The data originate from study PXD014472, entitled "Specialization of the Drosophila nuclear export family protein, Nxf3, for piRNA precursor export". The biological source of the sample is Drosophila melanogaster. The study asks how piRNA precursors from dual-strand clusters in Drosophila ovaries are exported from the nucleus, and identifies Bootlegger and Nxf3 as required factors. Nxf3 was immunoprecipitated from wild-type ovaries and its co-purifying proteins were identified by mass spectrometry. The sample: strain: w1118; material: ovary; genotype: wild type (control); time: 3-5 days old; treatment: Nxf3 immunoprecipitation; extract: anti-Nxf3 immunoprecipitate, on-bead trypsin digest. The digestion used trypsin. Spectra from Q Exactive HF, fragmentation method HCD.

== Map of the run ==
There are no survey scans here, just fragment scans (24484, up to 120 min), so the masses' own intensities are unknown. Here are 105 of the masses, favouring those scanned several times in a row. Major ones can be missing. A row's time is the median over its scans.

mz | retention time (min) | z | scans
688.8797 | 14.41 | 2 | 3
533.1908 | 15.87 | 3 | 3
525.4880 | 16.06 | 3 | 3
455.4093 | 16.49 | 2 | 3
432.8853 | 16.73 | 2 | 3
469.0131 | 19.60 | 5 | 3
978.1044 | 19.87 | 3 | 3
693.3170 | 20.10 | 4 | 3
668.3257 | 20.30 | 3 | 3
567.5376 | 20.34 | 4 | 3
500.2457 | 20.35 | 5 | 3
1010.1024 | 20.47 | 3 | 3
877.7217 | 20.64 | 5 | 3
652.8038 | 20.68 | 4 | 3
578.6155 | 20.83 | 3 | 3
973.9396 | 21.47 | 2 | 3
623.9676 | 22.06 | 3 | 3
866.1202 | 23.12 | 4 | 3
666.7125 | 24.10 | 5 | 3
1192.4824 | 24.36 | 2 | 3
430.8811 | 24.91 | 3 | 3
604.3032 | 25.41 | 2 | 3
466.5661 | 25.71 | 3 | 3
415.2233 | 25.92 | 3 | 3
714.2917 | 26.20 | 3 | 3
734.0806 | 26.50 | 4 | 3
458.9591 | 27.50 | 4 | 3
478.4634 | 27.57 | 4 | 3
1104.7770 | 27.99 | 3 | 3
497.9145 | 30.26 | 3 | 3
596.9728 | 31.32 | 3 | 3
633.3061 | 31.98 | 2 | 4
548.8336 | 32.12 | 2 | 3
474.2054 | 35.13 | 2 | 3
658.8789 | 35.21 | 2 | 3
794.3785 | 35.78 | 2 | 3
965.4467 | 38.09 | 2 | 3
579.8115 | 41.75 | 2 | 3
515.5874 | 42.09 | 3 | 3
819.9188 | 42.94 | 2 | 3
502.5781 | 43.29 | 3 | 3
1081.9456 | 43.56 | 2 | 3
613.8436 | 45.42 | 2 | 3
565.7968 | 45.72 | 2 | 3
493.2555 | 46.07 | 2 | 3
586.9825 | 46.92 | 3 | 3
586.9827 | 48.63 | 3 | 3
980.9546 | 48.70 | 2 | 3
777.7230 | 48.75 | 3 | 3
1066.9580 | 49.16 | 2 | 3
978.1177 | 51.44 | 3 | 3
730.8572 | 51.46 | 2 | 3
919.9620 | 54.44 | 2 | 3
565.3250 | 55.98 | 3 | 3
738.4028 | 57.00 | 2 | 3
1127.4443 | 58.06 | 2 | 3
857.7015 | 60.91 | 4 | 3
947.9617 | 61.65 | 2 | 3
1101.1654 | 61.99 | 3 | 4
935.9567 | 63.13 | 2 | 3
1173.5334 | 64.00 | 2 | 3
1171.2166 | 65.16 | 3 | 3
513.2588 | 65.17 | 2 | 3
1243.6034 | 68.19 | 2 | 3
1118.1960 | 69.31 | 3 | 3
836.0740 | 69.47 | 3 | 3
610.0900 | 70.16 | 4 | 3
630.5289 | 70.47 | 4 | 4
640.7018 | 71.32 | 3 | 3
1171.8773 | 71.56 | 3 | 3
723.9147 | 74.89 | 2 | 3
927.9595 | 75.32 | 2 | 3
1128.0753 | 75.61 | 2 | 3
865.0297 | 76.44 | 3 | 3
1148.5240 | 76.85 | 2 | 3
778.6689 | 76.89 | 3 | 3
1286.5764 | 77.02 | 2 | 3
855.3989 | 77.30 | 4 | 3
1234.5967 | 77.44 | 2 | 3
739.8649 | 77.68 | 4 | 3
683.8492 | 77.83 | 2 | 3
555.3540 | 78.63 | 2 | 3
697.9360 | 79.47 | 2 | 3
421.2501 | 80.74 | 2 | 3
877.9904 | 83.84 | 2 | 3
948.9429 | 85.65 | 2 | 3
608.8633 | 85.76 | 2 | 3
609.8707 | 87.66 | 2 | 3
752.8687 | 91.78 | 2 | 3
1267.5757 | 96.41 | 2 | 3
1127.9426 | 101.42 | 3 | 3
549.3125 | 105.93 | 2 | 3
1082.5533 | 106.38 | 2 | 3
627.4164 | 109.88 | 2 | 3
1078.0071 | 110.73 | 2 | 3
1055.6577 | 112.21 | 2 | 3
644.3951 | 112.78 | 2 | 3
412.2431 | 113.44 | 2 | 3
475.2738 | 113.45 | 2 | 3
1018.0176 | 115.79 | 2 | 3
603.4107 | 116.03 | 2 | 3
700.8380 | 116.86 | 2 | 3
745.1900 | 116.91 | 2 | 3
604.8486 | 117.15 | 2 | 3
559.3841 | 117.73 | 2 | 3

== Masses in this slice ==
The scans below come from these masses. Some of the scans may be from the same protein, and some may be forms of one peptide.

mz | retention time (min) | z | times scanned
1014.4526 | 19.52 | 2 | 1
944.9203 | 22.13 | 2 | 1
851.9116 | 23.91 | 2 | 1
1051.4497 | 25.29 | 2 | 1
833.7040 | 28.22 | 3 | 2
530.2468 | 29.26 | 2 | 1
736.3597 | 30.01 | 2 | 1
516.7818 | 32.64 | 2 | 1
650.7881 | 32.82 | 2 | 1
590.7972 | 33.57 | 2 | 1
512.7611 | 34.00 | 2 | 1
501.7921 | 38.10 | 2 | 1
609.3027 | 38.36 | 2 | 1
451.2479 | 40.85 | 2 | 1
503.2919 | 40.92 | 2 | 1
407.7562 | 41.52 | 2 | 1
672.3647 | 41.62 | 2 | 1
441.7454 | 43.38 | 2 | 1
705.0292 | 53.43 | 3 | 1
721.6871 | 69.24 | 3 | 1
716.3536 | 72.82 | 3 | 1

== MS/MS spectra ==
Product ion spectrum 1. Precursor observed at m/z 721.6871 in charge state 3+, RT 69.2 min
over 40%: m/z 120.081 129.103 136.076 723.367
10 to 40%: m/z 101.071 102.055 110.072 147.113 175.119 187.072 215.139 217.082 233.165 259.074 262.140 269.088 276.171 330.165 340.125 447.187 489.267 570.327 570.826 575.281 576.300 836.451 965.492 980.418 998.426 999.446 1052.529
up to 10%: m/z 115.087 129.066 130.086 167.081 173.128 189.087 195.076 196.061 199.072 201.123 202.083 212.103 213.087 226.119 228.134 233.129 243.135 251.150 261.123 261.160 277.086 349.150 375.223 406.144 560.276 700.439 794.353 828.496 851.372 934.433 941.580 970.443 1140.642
Possible identities:
- EM(ox)FKPYGEISEIFSNLDK [99%]
From: Protein no-on-transient A (nonA, Q04047)
Matched peaks:
ion	m/z
a1	102.055
Imm-F	120.081
y1-H2O	129.103
y1-NH3	130.086
Imm-Y	136.076
y1	147.113
int. IS-CO	173.128
int. GE	187.072
int. SE-CO	189.087
int. SE-H2O	199.072
int. IS	201.123
int. SN	202.083
b2-CH4SO	213.087
int. EI-CO	215.139
int. SE	217.082
int. NL	228.134
int. PY-CO	233.129
int. IF-CO	233.165
int. EI	243.135
b2-H2O	259.074
int. PY	261.123
int. IF	261.160
y2	262.140
int. FK	276.171
b2	277.086
int. EIS	330.165
int. FSN	349.150
y3	375.223
b3-H2O	406.144
int. PYGE	447.187
y4	489.267
y5	576.300
y6	723.367
b6-H2O	794.353
y7	836.451
b7-H2O	851.372
b8-CH4SO	934.433
y8	965.492
b8-H2O	980.418
b8	998.426
y9	1052.529

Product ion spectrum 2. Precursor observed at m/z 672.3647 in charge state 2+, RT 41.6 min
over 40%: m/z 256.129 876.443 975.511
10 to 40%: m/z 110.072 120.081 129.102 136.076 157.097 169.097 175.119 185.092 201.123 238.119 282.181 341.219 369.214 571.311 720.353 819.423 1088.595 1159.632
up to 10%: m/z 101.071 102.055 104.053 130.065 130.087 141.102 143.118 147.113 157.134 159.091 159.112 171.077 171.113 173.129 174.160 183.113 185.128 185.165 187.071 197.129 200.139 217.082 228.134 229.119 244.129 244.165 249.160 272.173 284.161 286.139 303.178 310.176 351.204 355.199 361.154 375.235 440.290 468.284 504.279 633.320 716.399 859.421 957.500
Possible identities:
- SPAIVGVSEESLR [99%]
From: Toucan protein (toc, O46112)
Matched peaks:
ion	m/z
Imm-E	102.055
int. PA-CO	141.102
a2	157.097
int. AI-CO	157.134
int. PA	169.097
int. SL-CO	173.129
y1	175.119
int. SL-H2O	183.113
b2	185.092
int. AI	185.128
int. SL	201.123
int. SE	217.082
a3	228.134
b3-H2O	238.119
int. GVS	244.129
b3	256.129
int. PAI	282.181
a4	341.219
b4-H2O	351.204
b4	369.214
y3	375.235
a5	440.290
b5	468.284
y4	504.279
y11-H2O++	571.311
y5	633.320
y6	720.353
y7	819.423
y8-NH3	859.421
y8	876.443
y9-H2O	957.500
y9	975.511
y10	1088.595
y11	1159.632

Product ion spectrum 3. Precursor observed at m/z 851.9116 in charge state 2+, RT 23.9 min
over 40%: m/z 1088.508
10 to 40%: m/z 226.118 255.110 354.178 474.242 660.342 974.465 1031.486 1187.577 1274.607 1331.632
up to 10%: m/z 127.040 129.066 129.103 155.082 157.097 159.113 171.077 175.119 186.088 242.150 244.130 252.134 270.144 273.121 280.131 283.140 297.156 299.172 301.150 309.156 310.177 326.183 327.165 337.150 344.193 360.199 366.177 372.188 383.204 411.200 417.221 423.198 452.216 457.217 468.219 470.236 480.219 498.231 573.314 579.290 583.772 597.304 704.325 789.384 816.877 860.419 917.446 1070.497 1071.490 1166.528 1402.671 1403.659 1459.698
Possible identities:
- GSVGAGSVGGGGAESVGGGGAR [99%]
From: Toucan protein (toc, O46112)
Matched peaks:
ion	m/z
int. GA	129.066
int. VG-CO	129.103
int. VG	157.097
y1	175.119
int. GAG	186.088
b3-H2O	226.118
b3	244.130
int. GAGS	273.121
b4-H2O	283.140
b4	301.150
a5	344.193
b5-H2O	354.178
y4	360.199
b5	372.188
b6-H2O	411.200
y5	417.221
y6-NH3	457.217
y6	474.242
b7-H2O	498.231
y7	573.314
b8-H2O	597.304
y8	660.342
y9	789.384
y10	860.419
y11	917.446
y12	974.465
y13	1031.486
y14-H2O	1070.497
y14-NH3	1071.490
y14	1088.508
y15	1187.577
y16	1274.607
y17	1331.632
y18	1402.671
y19	1459.698

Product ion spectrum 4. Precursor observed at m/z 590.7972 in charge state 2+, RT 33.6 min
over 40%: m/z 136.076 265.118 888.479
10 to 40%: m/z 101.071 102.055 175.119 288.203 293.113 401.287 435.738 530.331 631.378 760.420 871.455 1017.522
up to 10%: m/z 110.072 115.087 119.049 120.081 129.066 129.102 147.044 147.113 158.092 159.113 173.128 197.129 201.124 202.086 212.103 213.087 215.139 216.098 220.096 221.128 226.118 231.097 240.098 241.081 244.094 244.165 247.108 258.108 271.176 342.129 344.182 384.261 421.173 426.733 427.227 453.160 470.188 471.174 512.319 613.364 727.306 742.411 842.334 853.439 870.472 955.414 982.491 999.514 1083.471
Possible identities:
- YEQETELLR [99%]
From: Protein no-on-transient A (nonA, Q04047)
Matched peaks:
ion	m/z
Imm-Q	101.071
Imm-E	102.055
Imm-Y	136.076
y1-NH3	158.092
y1	175.119
int. ET-H2O	213.087
int. ET	231.097
int. EQ-H2O	240.098
int. EQ	258.108
a2	265.118
y2-NH3	271.176
y2	288.203
b2	293.113
int. TEL	344.182
y3-NH3	384.261
y3	401.287
b3	421.173
y7-H2O++	435.738
y4-H2O	512.319
y4	530.331
y5-H2O	613.364
y5	631.378
y6-H2O	742.411
y6	760.420
y7-H2O	870.472
y7-NH3	871.455
y7	888.479
y8-H2O	999.514
y8	1017.522

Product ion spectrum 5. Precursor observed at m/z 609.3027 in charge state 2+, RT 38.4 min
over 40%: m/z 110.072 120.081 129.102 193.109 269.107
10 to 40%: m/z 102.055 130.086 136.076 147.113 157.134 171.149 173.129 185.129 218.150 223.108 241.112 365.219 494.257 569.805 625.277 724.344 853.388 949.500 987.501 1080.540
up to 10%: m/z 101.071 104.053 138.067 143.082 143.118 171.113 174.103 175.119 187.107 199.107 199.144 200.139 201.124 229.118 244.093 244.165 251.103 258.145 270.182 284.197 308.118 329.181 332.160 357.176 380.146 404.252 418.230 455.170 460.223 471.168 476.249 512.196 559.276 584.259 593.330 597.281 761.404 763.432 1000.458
Possible identities:
- HMGEGIVEFAK [99%]
From: Protein no-on-transient A (nonA, Q04047)
Matched peaks:
ion	m/z
Imm-E	102.055
Imm-M	104.053
Imm-H	110.072
Imm-F	120.081
y1-H2O	129.102
y1-NH3	130.086
int. GI-CO	143.118
y1	147.113
int. GI	171.113
y2-H2O	200.139
y2-NH3	201.124
y2	218.150
int. VE	229.118
a2	241.112
int. GEG	244.093
b2	269.107
int. GIV	270.182
b3-H2O	308.118
int. GEGI	357.176
y3	365.219
b4	455.170
y4-H2O	476.249
y4	494.257
b5	512.196
y5	593.330
a6	597.281
b6	625.277
b7	724.344
y7	763.432
b8	853.388
y9	949.500
b9	1000.458
y10	1080.540

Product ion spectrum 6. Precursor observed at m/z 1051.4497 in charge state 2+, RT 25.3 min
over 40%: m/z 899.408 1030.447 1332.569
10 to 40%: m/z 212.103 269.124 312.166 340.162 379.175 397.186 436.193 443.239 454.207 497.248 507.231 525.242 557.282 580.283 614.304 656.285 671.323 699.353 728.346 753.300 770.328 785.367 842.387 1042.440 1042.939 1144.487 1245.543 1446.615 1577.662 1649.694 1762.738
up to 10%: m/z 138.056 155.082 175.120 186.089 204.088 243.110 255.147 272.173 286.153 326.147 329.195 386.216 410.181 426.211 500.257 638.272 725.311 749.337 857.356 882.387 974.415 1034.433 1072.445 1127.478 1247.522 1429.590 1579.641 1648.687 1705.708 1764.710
Possible identities:
- PGGGAGGAMNSTNMGGGGGGGGGGGPR [95%]
From: Protein no-on-transient A (nonA, Q04047)
Matched peaks:
ion	m/z
b2	155.082
y1	175.120
int. GGA	186.089
b3	212.103
int. GGGA	243.110
y2-NH3	255.147
b4	269.124
y2	272.173
y3-NH3	312.166
y3	329.195
b5	340.162
b6-H2O	379.175
y4	386.216
b6	397.186
y5-NH3	426.211
b7-H2O	436.193
y5	443.239
b7	454.207
a8	497.248
y6	500.257
b8-H2O	507.231
b8	525.242
y7	557.282
y8	614.304
b9-H2O	638.272
b9	656.285
y9	671.323
y10	728.346
b10-NH3	753.300
b10	770.328
y11	785.367
y12	842.387
b11	857.356
y13-NH3	882.387
y13	899.408
y25++	974.415
y14	1030.447
precursor-H2O++	1042.440
precursor-NH3++	1042.939
b13	1072.445
y15-NH3	1127.478
y15	1144.487
y16	1245.543
y17	1332.569
y18-NH3	1429.590
y18	1446.615
y19	1577.662
y20	1648.687
y20 isotope	1649.694
y21	1705.708
y22	1762.738

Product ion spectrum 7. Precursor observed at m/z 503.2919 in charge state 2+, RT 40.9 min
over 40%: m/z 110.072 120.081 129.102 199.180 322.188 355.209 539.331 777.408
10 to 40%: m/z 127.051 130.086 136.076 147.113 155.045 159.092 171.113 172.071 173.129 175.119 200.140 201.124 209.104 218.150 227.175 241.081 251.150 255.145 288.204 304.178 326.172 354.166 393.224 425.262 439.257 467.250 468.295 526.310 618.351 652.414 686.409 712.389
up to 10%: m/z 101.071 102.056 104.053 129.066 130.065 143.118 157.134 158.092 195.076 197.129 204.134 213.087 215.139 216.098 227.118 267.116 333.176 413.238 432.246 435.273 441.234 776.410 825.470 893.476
Possible identities:
- (pyro)-QELIALHAK [99%]
From: Large ribosomal subunit protein eL19 (RpL19, P36241)
Matched peaks:
ion	m/z
Imm-Q	101.071
Imm-E	102.056
Imm-H	110.072
y1-H2O	129.102
y1-NH3	130.086
y1	147.113
y2-H2O	200.140
y2-NH3	201.124
a2	213.087
y2	218.150
b2	241.081
int. ALH	322.188
a3	326.172
b3	354.166
y3	355.209
int. ALHA	393.224
int. IALH	435.273
y8-NH3++	439.257
b4	467.250
y4	468.295
y5	539.331
y6	652.414

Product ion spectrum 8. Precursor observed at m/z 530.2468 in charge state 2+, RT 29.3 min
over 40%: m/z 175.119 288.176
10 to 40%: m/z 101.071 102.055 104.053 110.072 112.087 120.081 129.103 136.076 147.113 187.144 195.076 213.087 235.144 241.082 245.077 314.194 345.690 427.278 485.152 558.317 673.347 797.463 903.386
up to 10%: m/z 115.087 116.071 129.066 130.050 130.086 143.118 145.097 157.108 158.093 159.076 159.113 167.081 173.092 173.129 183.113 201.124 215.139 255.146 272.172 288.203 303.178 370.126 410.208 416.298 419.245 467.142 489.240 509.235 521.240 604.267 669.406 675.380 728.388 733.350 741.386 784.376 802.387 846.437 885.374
Possible identities:
- (pyro)-QEEDMLRR [95%]
From: Protein no-on-transient A (nonA, Q04047)
Matched peaks:
ion	m/z
Imm-Q	101.071
Imm-E	102.055
Imm-M	104.053
Imm-R-NH3	112.087
y1-H2O	157.108
y1-NH3	158.093
y1	175.119
a2	213.087
b2	241.082
int. ED	245.077
y4++	288.176
y2-NH3	314.194
y5++	345.690
b3	370.126
y6++	410.208
y3-NH3	427.278
b4-H2O	467.142
b4	485.152
precursor-H2O++	521.240
y4-NH3	558.317
y5-NH3	673.347
y6-NH3	802.387
b7	885.374

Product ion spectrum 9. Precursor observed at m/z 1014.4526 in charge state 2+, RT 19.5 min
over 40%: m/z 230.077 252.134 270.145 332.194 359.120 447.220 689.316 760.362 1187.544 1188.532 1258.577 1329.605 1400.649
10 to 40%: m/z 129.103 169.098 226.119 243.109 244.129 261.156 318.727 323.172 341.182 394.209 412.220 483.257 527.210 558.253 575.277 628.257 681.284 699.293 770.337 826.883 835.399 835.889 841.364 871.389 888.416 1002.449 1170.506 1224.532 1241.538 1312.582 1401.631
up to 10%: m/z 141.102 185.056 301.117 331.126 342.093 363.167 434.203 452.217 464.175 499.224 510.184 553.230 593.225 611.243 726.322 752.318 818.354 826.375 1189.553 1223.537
Possible identities:
- N(deam)NEPATAAAGQNQANQN(deam)ANK [75%]
- NN(deam)EPATAAAGQNQANQN(deam)ANK [20%]
Same sequence; the site is what is uncertain.
From: Protein no-on-transient A (nonA, Q04047)
Matched peaks, assuming the first:
ion	m/z
y1-H2O	129.103
int. PA-CO	141.102
int. PA	169.098
b2	230.077
int. QN	243.109
y2-NH3	244.129
int. PAT-H2O	252.134
y2	261.156
int. PAT	270.145
int. N(deam)AN	301.117
a3	331.126
y3	332.194
int. PATA	341.182
b3-NH3	342.093
b3	359.120
int. PATAA	412.220
y4	447.220
int. PATAAA	483.257
b5-NH3	510.184
b5	527.210
y5-NH3	558.253
y5	575.277
b6	628.257
b7-H2O	681.284
y6	689.316
b7	699.293
b8-H2O	752.318
y7	760.362
b8	770.337
y17-NH3++	826.883
y17++	835.399
b9	841.364
y8-NH3	871.389
y8	888.416
y9	1002.449
y11-NH3	1170.506
y11	1187.544
y12-NH3	1241.538
y12	1258.577
y13-NH3	1312.582
y13	1329.605
y14	1400.649

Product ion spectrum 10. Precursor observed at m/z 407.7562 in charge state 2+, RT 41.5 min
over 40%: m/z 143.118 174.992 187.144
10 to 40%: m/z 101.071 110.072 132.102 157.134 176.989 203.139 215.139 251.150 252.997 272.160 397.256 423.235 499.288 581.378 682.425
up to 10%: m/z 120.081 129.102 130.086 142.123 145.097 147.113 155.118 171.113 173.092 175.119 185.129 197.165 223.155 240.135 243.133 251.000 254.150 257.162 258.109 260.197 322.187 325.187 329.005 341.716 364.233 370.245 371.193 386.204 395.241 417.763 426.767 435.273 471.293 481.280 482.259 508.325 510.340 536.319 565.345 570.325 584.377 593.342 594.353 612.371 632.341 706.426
Possible identities:
- KQELIAL [70%]
- none of these [30%]
From: Large ribosomal subunit protein eL19 (RpL19, P36241), if the peptide is right
Matched peaks:
ion	m/z
Imm-Q	101.071
y1	132.102
y2-H2O	185.129
y2	203.139
b2-NH3	240.135
b2	257.162
b3	386.204
a4	471.293
b4-H2O	481.280
b4-NH3	482.259
b4	499.288
a5	584.377
b5	612.371

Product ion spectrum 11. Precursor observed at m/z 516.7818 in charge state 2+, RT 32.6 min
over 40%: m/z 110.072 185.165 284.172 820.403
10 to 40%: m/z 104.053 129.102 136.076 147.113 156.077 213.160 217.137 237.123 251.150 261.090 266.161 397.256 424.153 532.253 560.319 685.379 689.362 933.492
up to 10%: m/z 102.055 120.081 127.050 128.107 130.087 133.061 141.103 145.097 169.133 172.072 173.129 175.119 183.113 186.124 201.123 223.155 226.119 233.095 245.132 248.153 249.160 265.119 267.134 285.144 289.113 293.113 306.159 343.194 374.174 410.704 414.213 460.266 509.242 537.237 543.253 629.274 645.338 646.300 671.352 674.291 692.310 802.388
Possible identities:
- VLMEYIHK [99%]
From: Large ribosomal subunit protein eL19 (RpL19, P36241)
Matched peaks:
ion	m/z
Imm-E	102.055
Imm-M	104.053
Imm-H	110.072
y1-H2O	129.102
y1-NH3	130.087
Imm-Y	136.076
y1	147.113
a2	185.165
b2	213.160
int. LM-CO	217.137
int. IH-CO	223.155
int. ME-CO	233.095
int. LM	245.132
int. IH	251.150
int. ME	261.090
int. EY-CO	265.119
y2-H2O	266.161
y2	284.172
int. EY	293.113
int. LME	374.174
y3	397.256
y6++	410.704
int. YIH	414.213
int. MEY	424.153
int. LMEY	537.237
int. EYIH	543.253
y4	560.319
y5-H2O	671.352
y5	689.362
y6-H2O	802.388
y6	820.403
y7	933.492

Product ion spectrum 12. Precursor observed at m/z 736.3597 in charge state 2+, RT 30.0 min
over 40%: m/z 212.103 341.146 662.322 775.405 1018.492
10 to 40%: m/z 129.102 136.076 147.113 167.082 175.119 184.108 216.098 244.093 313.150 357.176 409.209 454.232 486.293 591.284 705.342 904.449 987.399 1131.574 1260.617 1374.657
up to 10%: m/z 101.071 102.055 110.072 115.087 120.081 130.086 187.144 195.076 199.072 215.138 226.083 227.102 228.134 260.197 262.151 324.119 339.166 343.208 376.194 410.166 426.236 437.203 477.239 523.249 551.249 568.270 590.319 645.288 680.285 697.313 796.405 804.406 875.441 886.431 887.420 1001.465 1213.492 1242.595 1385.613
Possible identities:
- PNEINEIANTNSR [99%]
From: Large ribosomal subunit protein eL19 (RpL19, P36241)
Matched peaks:
ion	m/z
Imm-E	102.055
y1	175.119
a2	184.108
b2-NH3	195.076
b2	212.103
int. NT	216.098
int. NE-H2O	226.083
int. IN	228.134
int. NE	244.093
y2	262.151
a3	313.150
b3-NH3	324.119
int. NEI-H2O	339.166
b3	341.146
int. NEI	357.176
y3	376.194
a4	426.236
b4-NH3	437.203
b4	454.232
y4	477.239
b5-NH3	551.249
b5	568.270
y5	591.284
y6	662.322
b6-NH3	680.285
b6	697.313
y7	775.405
y8-H2O	886.431
y8-NH3	887.420
y8	904.449
y9-NH3	1001.465
y9	1018.492
y10	1131.574
y11	1260.617
y12	1374.657

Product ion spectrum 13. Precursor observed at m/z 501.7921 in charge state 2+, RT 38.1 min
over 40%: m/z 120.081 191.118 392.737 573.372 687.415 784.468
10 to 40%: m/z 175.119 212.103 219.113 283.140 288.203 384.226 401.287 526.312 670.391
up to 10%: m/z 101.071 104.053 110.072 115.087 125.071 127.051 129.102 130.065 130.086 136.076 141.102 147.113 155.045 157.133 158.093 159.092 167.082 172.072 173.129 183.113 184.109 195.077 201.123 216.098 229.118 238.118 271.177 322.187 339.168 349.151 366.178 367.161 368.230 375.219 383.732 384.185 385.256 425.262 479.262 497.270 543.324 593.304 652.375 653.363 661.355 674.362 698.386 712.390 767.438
Possible identities:
- FAPNATILR [99%]
From: Protein no-on-transient A (nonA, Q04047)
Matched peaks:
ion	m/z
Imm-F	120.081
y1-NH3	158.093
y1	175.119
int. PN-CO	184.109
a2	191.118
int. PN	212.103
b2	219.113
y2-NH3	271.177
int. APN	283.140
y2	288.203
y7-H2O++	383.732
int. PNAT	384.185
y7-NH3++	384.226
y7++	392.737
y3	401.287
int. PNATI	497.270
y5	573.372
y6-NH3	670.391
y6	687.415
y7-NH3	767.438
y7	784.468

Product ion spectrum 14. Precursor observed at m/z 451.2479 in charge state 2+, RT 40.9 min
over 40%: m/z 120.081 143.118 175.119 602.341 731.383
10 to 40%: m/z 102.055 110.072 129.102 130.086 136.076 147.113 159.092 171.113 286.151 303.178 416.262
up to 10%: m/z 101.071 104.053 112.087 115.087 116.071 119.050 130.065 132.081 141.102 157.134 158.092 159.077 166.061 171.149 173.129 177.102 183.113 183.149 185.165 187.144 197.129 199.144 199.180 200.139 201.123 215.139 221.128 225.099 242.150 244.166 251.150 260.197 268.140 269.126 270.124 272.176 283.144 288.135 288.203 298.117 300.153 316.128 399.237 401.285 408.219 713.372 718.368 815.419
Possible identities:
- GLEWIQR [90%]
From: Toucan protein (toc, O46112)
Matched peaks:
ion	m/z
Imm-Q	101.071
Imm-E	102.055
Imm-R-NH3	112.087
a2	143.118
y1-NH3	158.092
Imm-W	159.092
b2	171.113
y1	175.119
int. IQ	242.150
y2-NH3	286.151
int. EW-CO	288.135
int. EW-H2O	298.117
b3	300.153
y2	303.178
int. EW	316.128
y3-NH3	399.237
y3	416.262
y4	602.341
y5-H2O	713.372
y5	731.383

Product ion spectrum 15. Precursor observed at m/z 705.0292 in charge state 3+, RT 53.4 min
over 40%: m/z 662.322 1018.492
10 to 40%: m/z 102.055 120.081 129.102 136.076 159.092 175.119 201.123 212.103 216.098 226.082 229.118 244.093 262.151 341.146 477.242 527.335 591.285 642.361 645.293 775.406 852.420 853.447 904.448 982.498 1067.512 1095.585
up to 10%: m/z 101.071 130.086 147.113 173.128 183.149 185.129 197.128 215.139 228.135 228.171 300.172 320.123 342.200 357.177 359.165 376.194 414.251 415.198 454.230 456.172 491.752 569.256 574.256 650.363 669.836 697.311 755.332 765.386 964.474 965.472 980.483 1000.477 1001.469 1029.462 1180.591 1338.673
Compared with scan 12, the neutral mass is about 641.36 Da heavier. The peaks in common include that scan's y2, y3, y4, y5, y6, y7, y8 and y9. Shifted by that mass: that scan's b3 to 982.498 (b8 here), b4 to 1095.585 (b9 here), b6 to 1338.673 (b11 here).
Possible identities:
- KVWLDPNEINEIANTNSR [99%]
From: Large ribosomal subunit protein eL19 (RpL19, P36241)
Matched peaks:
ion	m/z
Imm-E	102.055
Imm-W	159.092
y1	175.119
int. IA	185.129
int. LD-CO	201.123
int. PN	212.103
int. NT	216.098
int. NE-H2O	226.082
int. IN	228.135
b2	228.171
int. LD	229.118
int. NE	244.093
y2	262.151
int. WL	300.172
int. PNE	341.146
int. NEI	357.177
y3-NH3	359.165
y3	376.194
b3	414.251
int. WLD	415.198
int. PNEI	454.230
int. DPNE	456.172
y4	477.242
b8++	491.752
b4	527.335
y5-NH3	574.256
y5	591.285
b5	642.361
y6-NH3	645.293
y6	662.322
b11++	669.836
int. PNEINE	697.311
y7	775.406
y8	904.448
b8-NH3	965.472
b8	982.498
y9-H2O	1000.477
y9-NH3	1001.469
y9	1018.492
b9	1095.585
b11	1338.673

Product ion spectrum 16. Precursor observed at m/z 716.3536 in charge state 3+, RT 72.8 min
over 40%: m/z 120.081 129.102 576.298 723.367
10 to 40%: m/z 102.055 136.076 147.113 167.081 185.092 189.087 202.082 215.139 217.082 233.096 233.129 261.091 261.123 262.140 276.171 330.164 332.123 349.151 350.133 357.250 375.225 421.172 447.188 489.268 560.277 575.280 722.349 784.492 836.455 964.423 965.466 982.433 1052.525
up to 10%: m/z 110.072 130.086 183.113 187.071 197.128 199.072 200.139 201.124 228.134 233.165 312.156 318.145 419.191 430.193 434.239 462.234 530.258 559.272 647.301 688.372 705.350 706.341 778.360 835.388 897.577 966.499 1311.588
Against scan 1, this peptide measures about 16.00 Da lighter. The peaks in common include that scan's y1, y2, y3, y4, y5, y6, y7 and y9. Moved by the same mass: that scan's b2 to 261.091, b8 to 982.433.
Possible identities:
- EMFKPYGEISEIFSNLDK [99%]
From: Protein no-on-transient A (nonA, Q04047)
Matched peaks:
ion	m/z
a1	102.055
Imm-F	120.081
y1-H2O	129.102
y1-NH3	130.086
Imm-Y	136.076
y1	147.113
int. IS-H2O	183.113
int. GE	187.071
int. SE-CO	189.087
int. SE-H2O	199.072
int. NL-CO	200.139
int. IS	201.124
int. SN	202.082
int. SE	217.082
int. NL	228.134
a2	233.096
int. PY-CO	233.129
b2	261.091
int. PY	261.123
y2	262.140
int. FK	276.171
int. EIS-H2O	312.156
int. PYG	318.145
int. EIS	330.164
int. YGE-H2O	332.123
int. FSN	349.151
int. YGE	350.133
y3	375.225
int. SNLD	430.193
int. PYGE	447.188
int. IFSN	462.234
y4	489.268
y5-NH3	559.272
y5	576.298
b11-H2O++	647.301
y6-H2O	705.350
y6-NH3	706.341
y6	723.367
b6-H2O	778.360
b7-H2O	835.388
y7	836.455
b8-H2O	964.423
b8	982.433
y9	1052.525
b11	1311.588

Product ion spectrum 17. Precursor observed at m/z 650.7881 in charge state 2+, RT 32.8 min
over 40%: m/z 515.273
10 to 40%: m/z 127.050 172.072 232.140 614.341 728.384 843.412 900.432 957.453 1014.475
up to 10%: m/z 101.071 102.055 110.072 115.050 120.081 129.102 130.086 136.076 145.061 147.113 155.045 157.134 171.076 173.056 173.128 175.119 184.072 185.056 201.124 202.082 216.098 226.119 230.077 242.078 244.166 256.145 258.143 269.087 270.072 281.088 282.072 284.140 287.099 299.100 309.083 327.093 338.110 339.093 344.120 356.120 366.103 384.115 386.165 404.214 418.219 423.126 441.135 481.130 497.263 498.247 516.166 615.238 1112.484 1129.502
Possible identities:
- GNN(deam)GGGN(deam)NVPWGR [98%]
From: Protein no-on-transient A (nonA, Q04047)
Matched peaks:
ion	m/z
int. GG	115.050
int. N(deam)G-CO	145.061
b2-NH3	155.045
b2	172.072
int. N(deam)G	173.056
y1	175.119
int. NN(deam)-CO	202.082
int. NN(deam)	230.077
y2	232.140
int. PW-CO	256.145
b3-H2O	269.087
b3-NH3	270.072
int. PW	284.140
b3	287.099
b4-NH3	327.093
b4	344.120
b5-NH3	384.115
int. GN(deam)NV	386.165
y3	418.219
b6-NH3	441.135
y4-H2O	497.263
y4-NH3	498.247
y4	515.273
y5	614.341
y6	728.384
y7	843.412
y8	900.432
y9	957.453
y10	1014.475
y11-NH3	1112.484
y11	1129.502

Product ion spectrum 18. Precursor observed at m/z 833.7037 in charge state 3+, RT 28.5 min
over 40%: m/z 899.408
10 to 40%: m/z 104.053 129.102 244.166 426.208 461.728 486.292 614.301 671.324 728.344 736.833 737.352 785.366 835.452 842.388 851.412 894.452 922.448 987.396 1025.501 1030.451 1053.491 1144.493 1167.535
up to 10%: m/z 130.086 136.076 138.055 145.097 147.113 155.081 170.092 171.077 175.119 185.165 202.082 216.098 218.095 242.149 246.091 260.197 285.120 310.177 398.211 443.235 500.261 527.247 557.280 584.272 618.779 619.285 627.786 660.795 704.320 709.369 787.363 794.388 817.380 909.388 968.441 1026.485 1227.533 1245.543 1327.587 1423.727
Relative to scan 6, the neutral mass is about 397.20 Da heavier. Shared peaks include that scan's y9, y10, y11, y12, y13, y14, y15 and y16. Moved by the same mass: that scan's b6 to 794.388 (b10 here), b7 to 851.412 (b11 here), b8 to 922.448 (b12 here), b9 to 1053.491 (b13 here), b10 to 1167.535 (b14 here).
Possible identities:
- SGPRPGGGAGGAMNSTNMGGGGGGGGGGGPR [99%]
From: Protein no-on-transient A (nonA, Q04047)
Matched peaks:
ion	m/z
Imm-M	104.053
int. GP	155.081
y1	175.119
int. NS	202.082
int. TN	216.098
int. MN-CO	218.095
int. MN	246.091
b4	398.211
b11++	426.208
y5	443.235
b12++	461.728
y6	500.261
b13++	527.247
y7	557.280
b14++	584.272
y8	614.301
b15-H2O++	618.779
b15-H2O++ isotope	619.285
b15++	627.786
y9	671.324
y10	728.344
y11	785.366
b10	794.388
y12	842.388
b11	851.412
a12	894.452
y13	899.408
b12	922.448
a13	1025.501
y14	1030.451
b13	1053.491
y15	1144.493
b14	1167.535
y16-H2O	1227.533
y16	1245.543

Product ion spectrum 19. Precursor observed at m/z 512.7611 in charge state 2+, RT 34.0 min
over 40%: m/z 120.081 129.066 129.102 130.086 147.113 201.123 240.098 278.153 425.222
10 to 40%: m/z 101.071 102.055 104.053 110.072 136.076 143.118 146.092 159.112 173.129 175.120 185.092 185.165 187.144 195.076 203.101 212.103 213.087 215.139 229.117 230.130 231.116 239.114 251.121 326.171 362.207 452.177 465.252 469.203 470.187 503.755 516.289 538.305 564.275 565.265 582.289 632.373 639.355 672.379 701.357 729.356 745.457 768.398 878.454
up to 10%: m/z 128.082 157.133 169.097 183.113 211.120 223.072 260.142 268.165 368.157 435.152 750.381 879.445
Possible identities:
- QQETLFMK [99%]
From: Protein no-on-transient A (nonA, Q04047)
Matched peaks:
ion	m/z
a1	101.071
Imm-E	102.055
Imm-M	104.053
Imm-F	120.081
y1-H2O	129.102
y1-NH3	130.086
y1	147.113
int. TL-CO	187.144
int. TL	215.139
b2-H2O	239.114
b2-NH3	240.098
y2-H2O	260.142
y2	278.153
int. TLF	362.207
b3-H2O	368.157
y3	425.222
b4-H2O	469.203
b4-NH3	470.187
precursor-H2O++	503.755
y4	538.305
b5-H2O	582.289
y5	639.355
b6-H2O	729.356
y6-H2O	750.381
y6	768.398

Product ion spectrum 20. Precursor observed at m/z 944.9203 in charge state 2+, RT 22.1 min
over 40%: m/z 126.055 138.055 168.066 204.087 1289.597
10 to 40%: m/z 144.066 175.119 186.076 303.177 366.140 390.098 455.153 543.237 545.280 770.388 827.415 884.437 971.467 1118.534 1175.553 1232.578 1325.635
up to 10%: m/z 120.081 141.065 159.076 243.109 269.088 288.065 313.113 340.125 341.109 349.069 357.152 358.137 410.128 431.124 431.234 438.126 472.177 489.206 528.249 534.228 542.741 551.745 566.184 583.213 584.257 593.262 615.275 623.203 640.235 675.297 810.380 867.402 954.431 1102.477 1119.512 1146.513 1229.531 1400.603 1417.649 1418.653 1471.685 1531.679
Possible identities:
- NAGN(deam)NQGGGFSGGPQNQQR [80%]
- N(deam)AGNNQGGGFSGGPQNQQR [10%]
- NAGNN(deam)QGGGFSGGPQNQQR [5%]
Same sequence; the site is what is uncertain.
From: Protein no-on-transient A (nonA, Q04047)
Matched peaks, assuming the first:
ion	m/z
Imm-F	120.081
y1	175.119
b3	243.109
y2	303.177
b4-H2O	340.125
b4-NH3	341.109
int. NQGG	357.152
b4	358.137
y3	431.234
b5-NH3	455.153
b5	472.177
y4-NH3	528.249
y4	545.280
b6-NH3	583.213
b7-NH3	640.235
y6	770.388
y7-NH3	810.380
y7	827.415
y8-NH3	867.402
y8	884.437
y9-NH3	954.431
y9	971.467
y10	1118.534
y11	1175.553
y12	1232.578
y13	1289.597
y14	1417.649
y14 isotope	1418.653
y15	1531.679

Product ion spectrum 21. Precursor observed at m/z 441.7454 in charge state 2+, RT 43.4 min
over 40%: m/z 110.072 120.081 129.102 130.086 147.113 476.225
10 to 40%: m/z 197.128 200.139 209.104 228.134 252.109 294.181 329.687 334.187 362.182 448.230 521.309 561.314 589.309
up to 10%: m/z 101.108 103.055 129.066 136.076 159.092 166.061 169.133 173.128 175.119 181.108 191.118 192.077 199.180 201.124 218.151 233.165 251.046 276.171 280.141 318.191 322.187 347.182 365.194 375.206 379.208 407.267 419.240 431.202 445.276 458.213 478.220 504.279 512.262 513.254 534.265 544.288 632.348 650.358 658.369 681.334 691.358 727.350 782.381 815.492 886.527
Possible identities:
- (pyro)-QLHNLFK [99%]
From: Protein no-on-transient A (nonA, Q04047)
Matched peaks:
ion	m/z
Imm-K	101.108
Imm-H	110.072
Imm-F	120.081
y1-H2O	129.102
y1-NH3	130.086
y1	147.113
a2	197.128
int. NL-CO	200.139
int. NL	228.134
int. HN	252.109
y2-H2O	276.171
y2	294.181
y5++	329.687
a3	334.187
b3	362.182
int. LHN	365.194
int. NLF	375.206
y3	407.267
a4	448.230
b4-H2O	458.213
b4	476.225
y4-NH3	504.279
int. HNLF	512.262
y4	521.309
a5	561.314
b5	589.309
y5	658.369

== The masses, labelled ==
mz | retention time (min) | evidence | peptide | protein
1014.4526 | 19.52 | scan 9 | N(deam)NEPATAAAGQNQANQN(deam)ANK (site uncertain) | nonA
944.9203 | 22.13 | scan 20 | NAGN(deam)NQGGGFSGGPQNQQR (site uncertain) | nonA
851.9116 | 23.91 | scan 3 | GSVGAGSVGGGGAESVGGGGAR | toc
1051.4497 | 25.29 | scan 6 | PGGGAGGAMNSTNMGGGGGGGGGGGPR | nonA
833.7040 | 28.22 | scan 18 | SGPRPGGGAGGAMNSTNMGGGGGGGGGGGPR | nonA
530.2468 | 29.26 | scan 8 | (pyro)-QEEDMLRR | nonA
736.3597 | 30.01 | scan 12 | PNEINEIANTNSR | RpL19
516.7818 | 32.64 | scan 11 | VLMEYIHK | RpL19
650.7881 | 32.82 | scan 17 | GNN(deam)GGGN(deam)NVPWGR | nonA
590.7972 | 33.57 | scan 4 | YEQETELLR | nonA
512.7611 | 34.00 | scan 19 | QQETLFMK | nonA
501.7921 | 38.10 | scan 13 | FAPNATILR | nonA
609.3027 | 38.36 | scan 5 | HMGEGIVEFAK | nonA
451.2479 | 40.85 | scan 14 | GLEWIQR | toc
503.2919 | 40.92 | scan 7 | (pyro)-QELIALHAK | RpL19
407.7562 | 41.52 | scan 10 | KQELIAL (uncertain) | RpL19, if the peptide is right
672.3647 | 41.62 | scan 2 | SPAIVGVSEESLR | toc
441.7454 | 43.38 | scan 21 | (pyro)-QLHNLFK | nonA
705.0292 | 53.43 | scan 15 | KVWLDPNEINEIANTNSR | RpL19
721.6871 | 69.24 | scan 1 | EM(ox)FKPYGEISEIFSNLDK | nonA
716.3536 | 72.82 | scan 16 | EMFKPYGEISEIFSNLDK | nonA

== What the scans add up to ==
- Scans 1, 4, 5, 6, 8, 9, 13, 16, 17, 18, 19, 20 and 21: 12 peptides of Protein no-on-transient A (nonA, Q04047). These scans cover residues 138-157, 212-230, 236-266, 320-337, 371-379, 415-425, 502-508, 534-542, 591-606 and 685-697 of its 700 residues.
- Scans 2, 3 and 14: 3 peptides of Toucan protein (toc, O46112). These scans cover residues 1175-1196, 1366-1378 and 1590-1596 of its 2176 residues.
- Scans 7, 11, 12 and 15: 4 peptides of Large ribosomal subunit protein eL19 (RpL19, P36241). These scans cover residues 21-38, 137-144 and 182-190 of its 203 residues. Scan 10 may belong here too.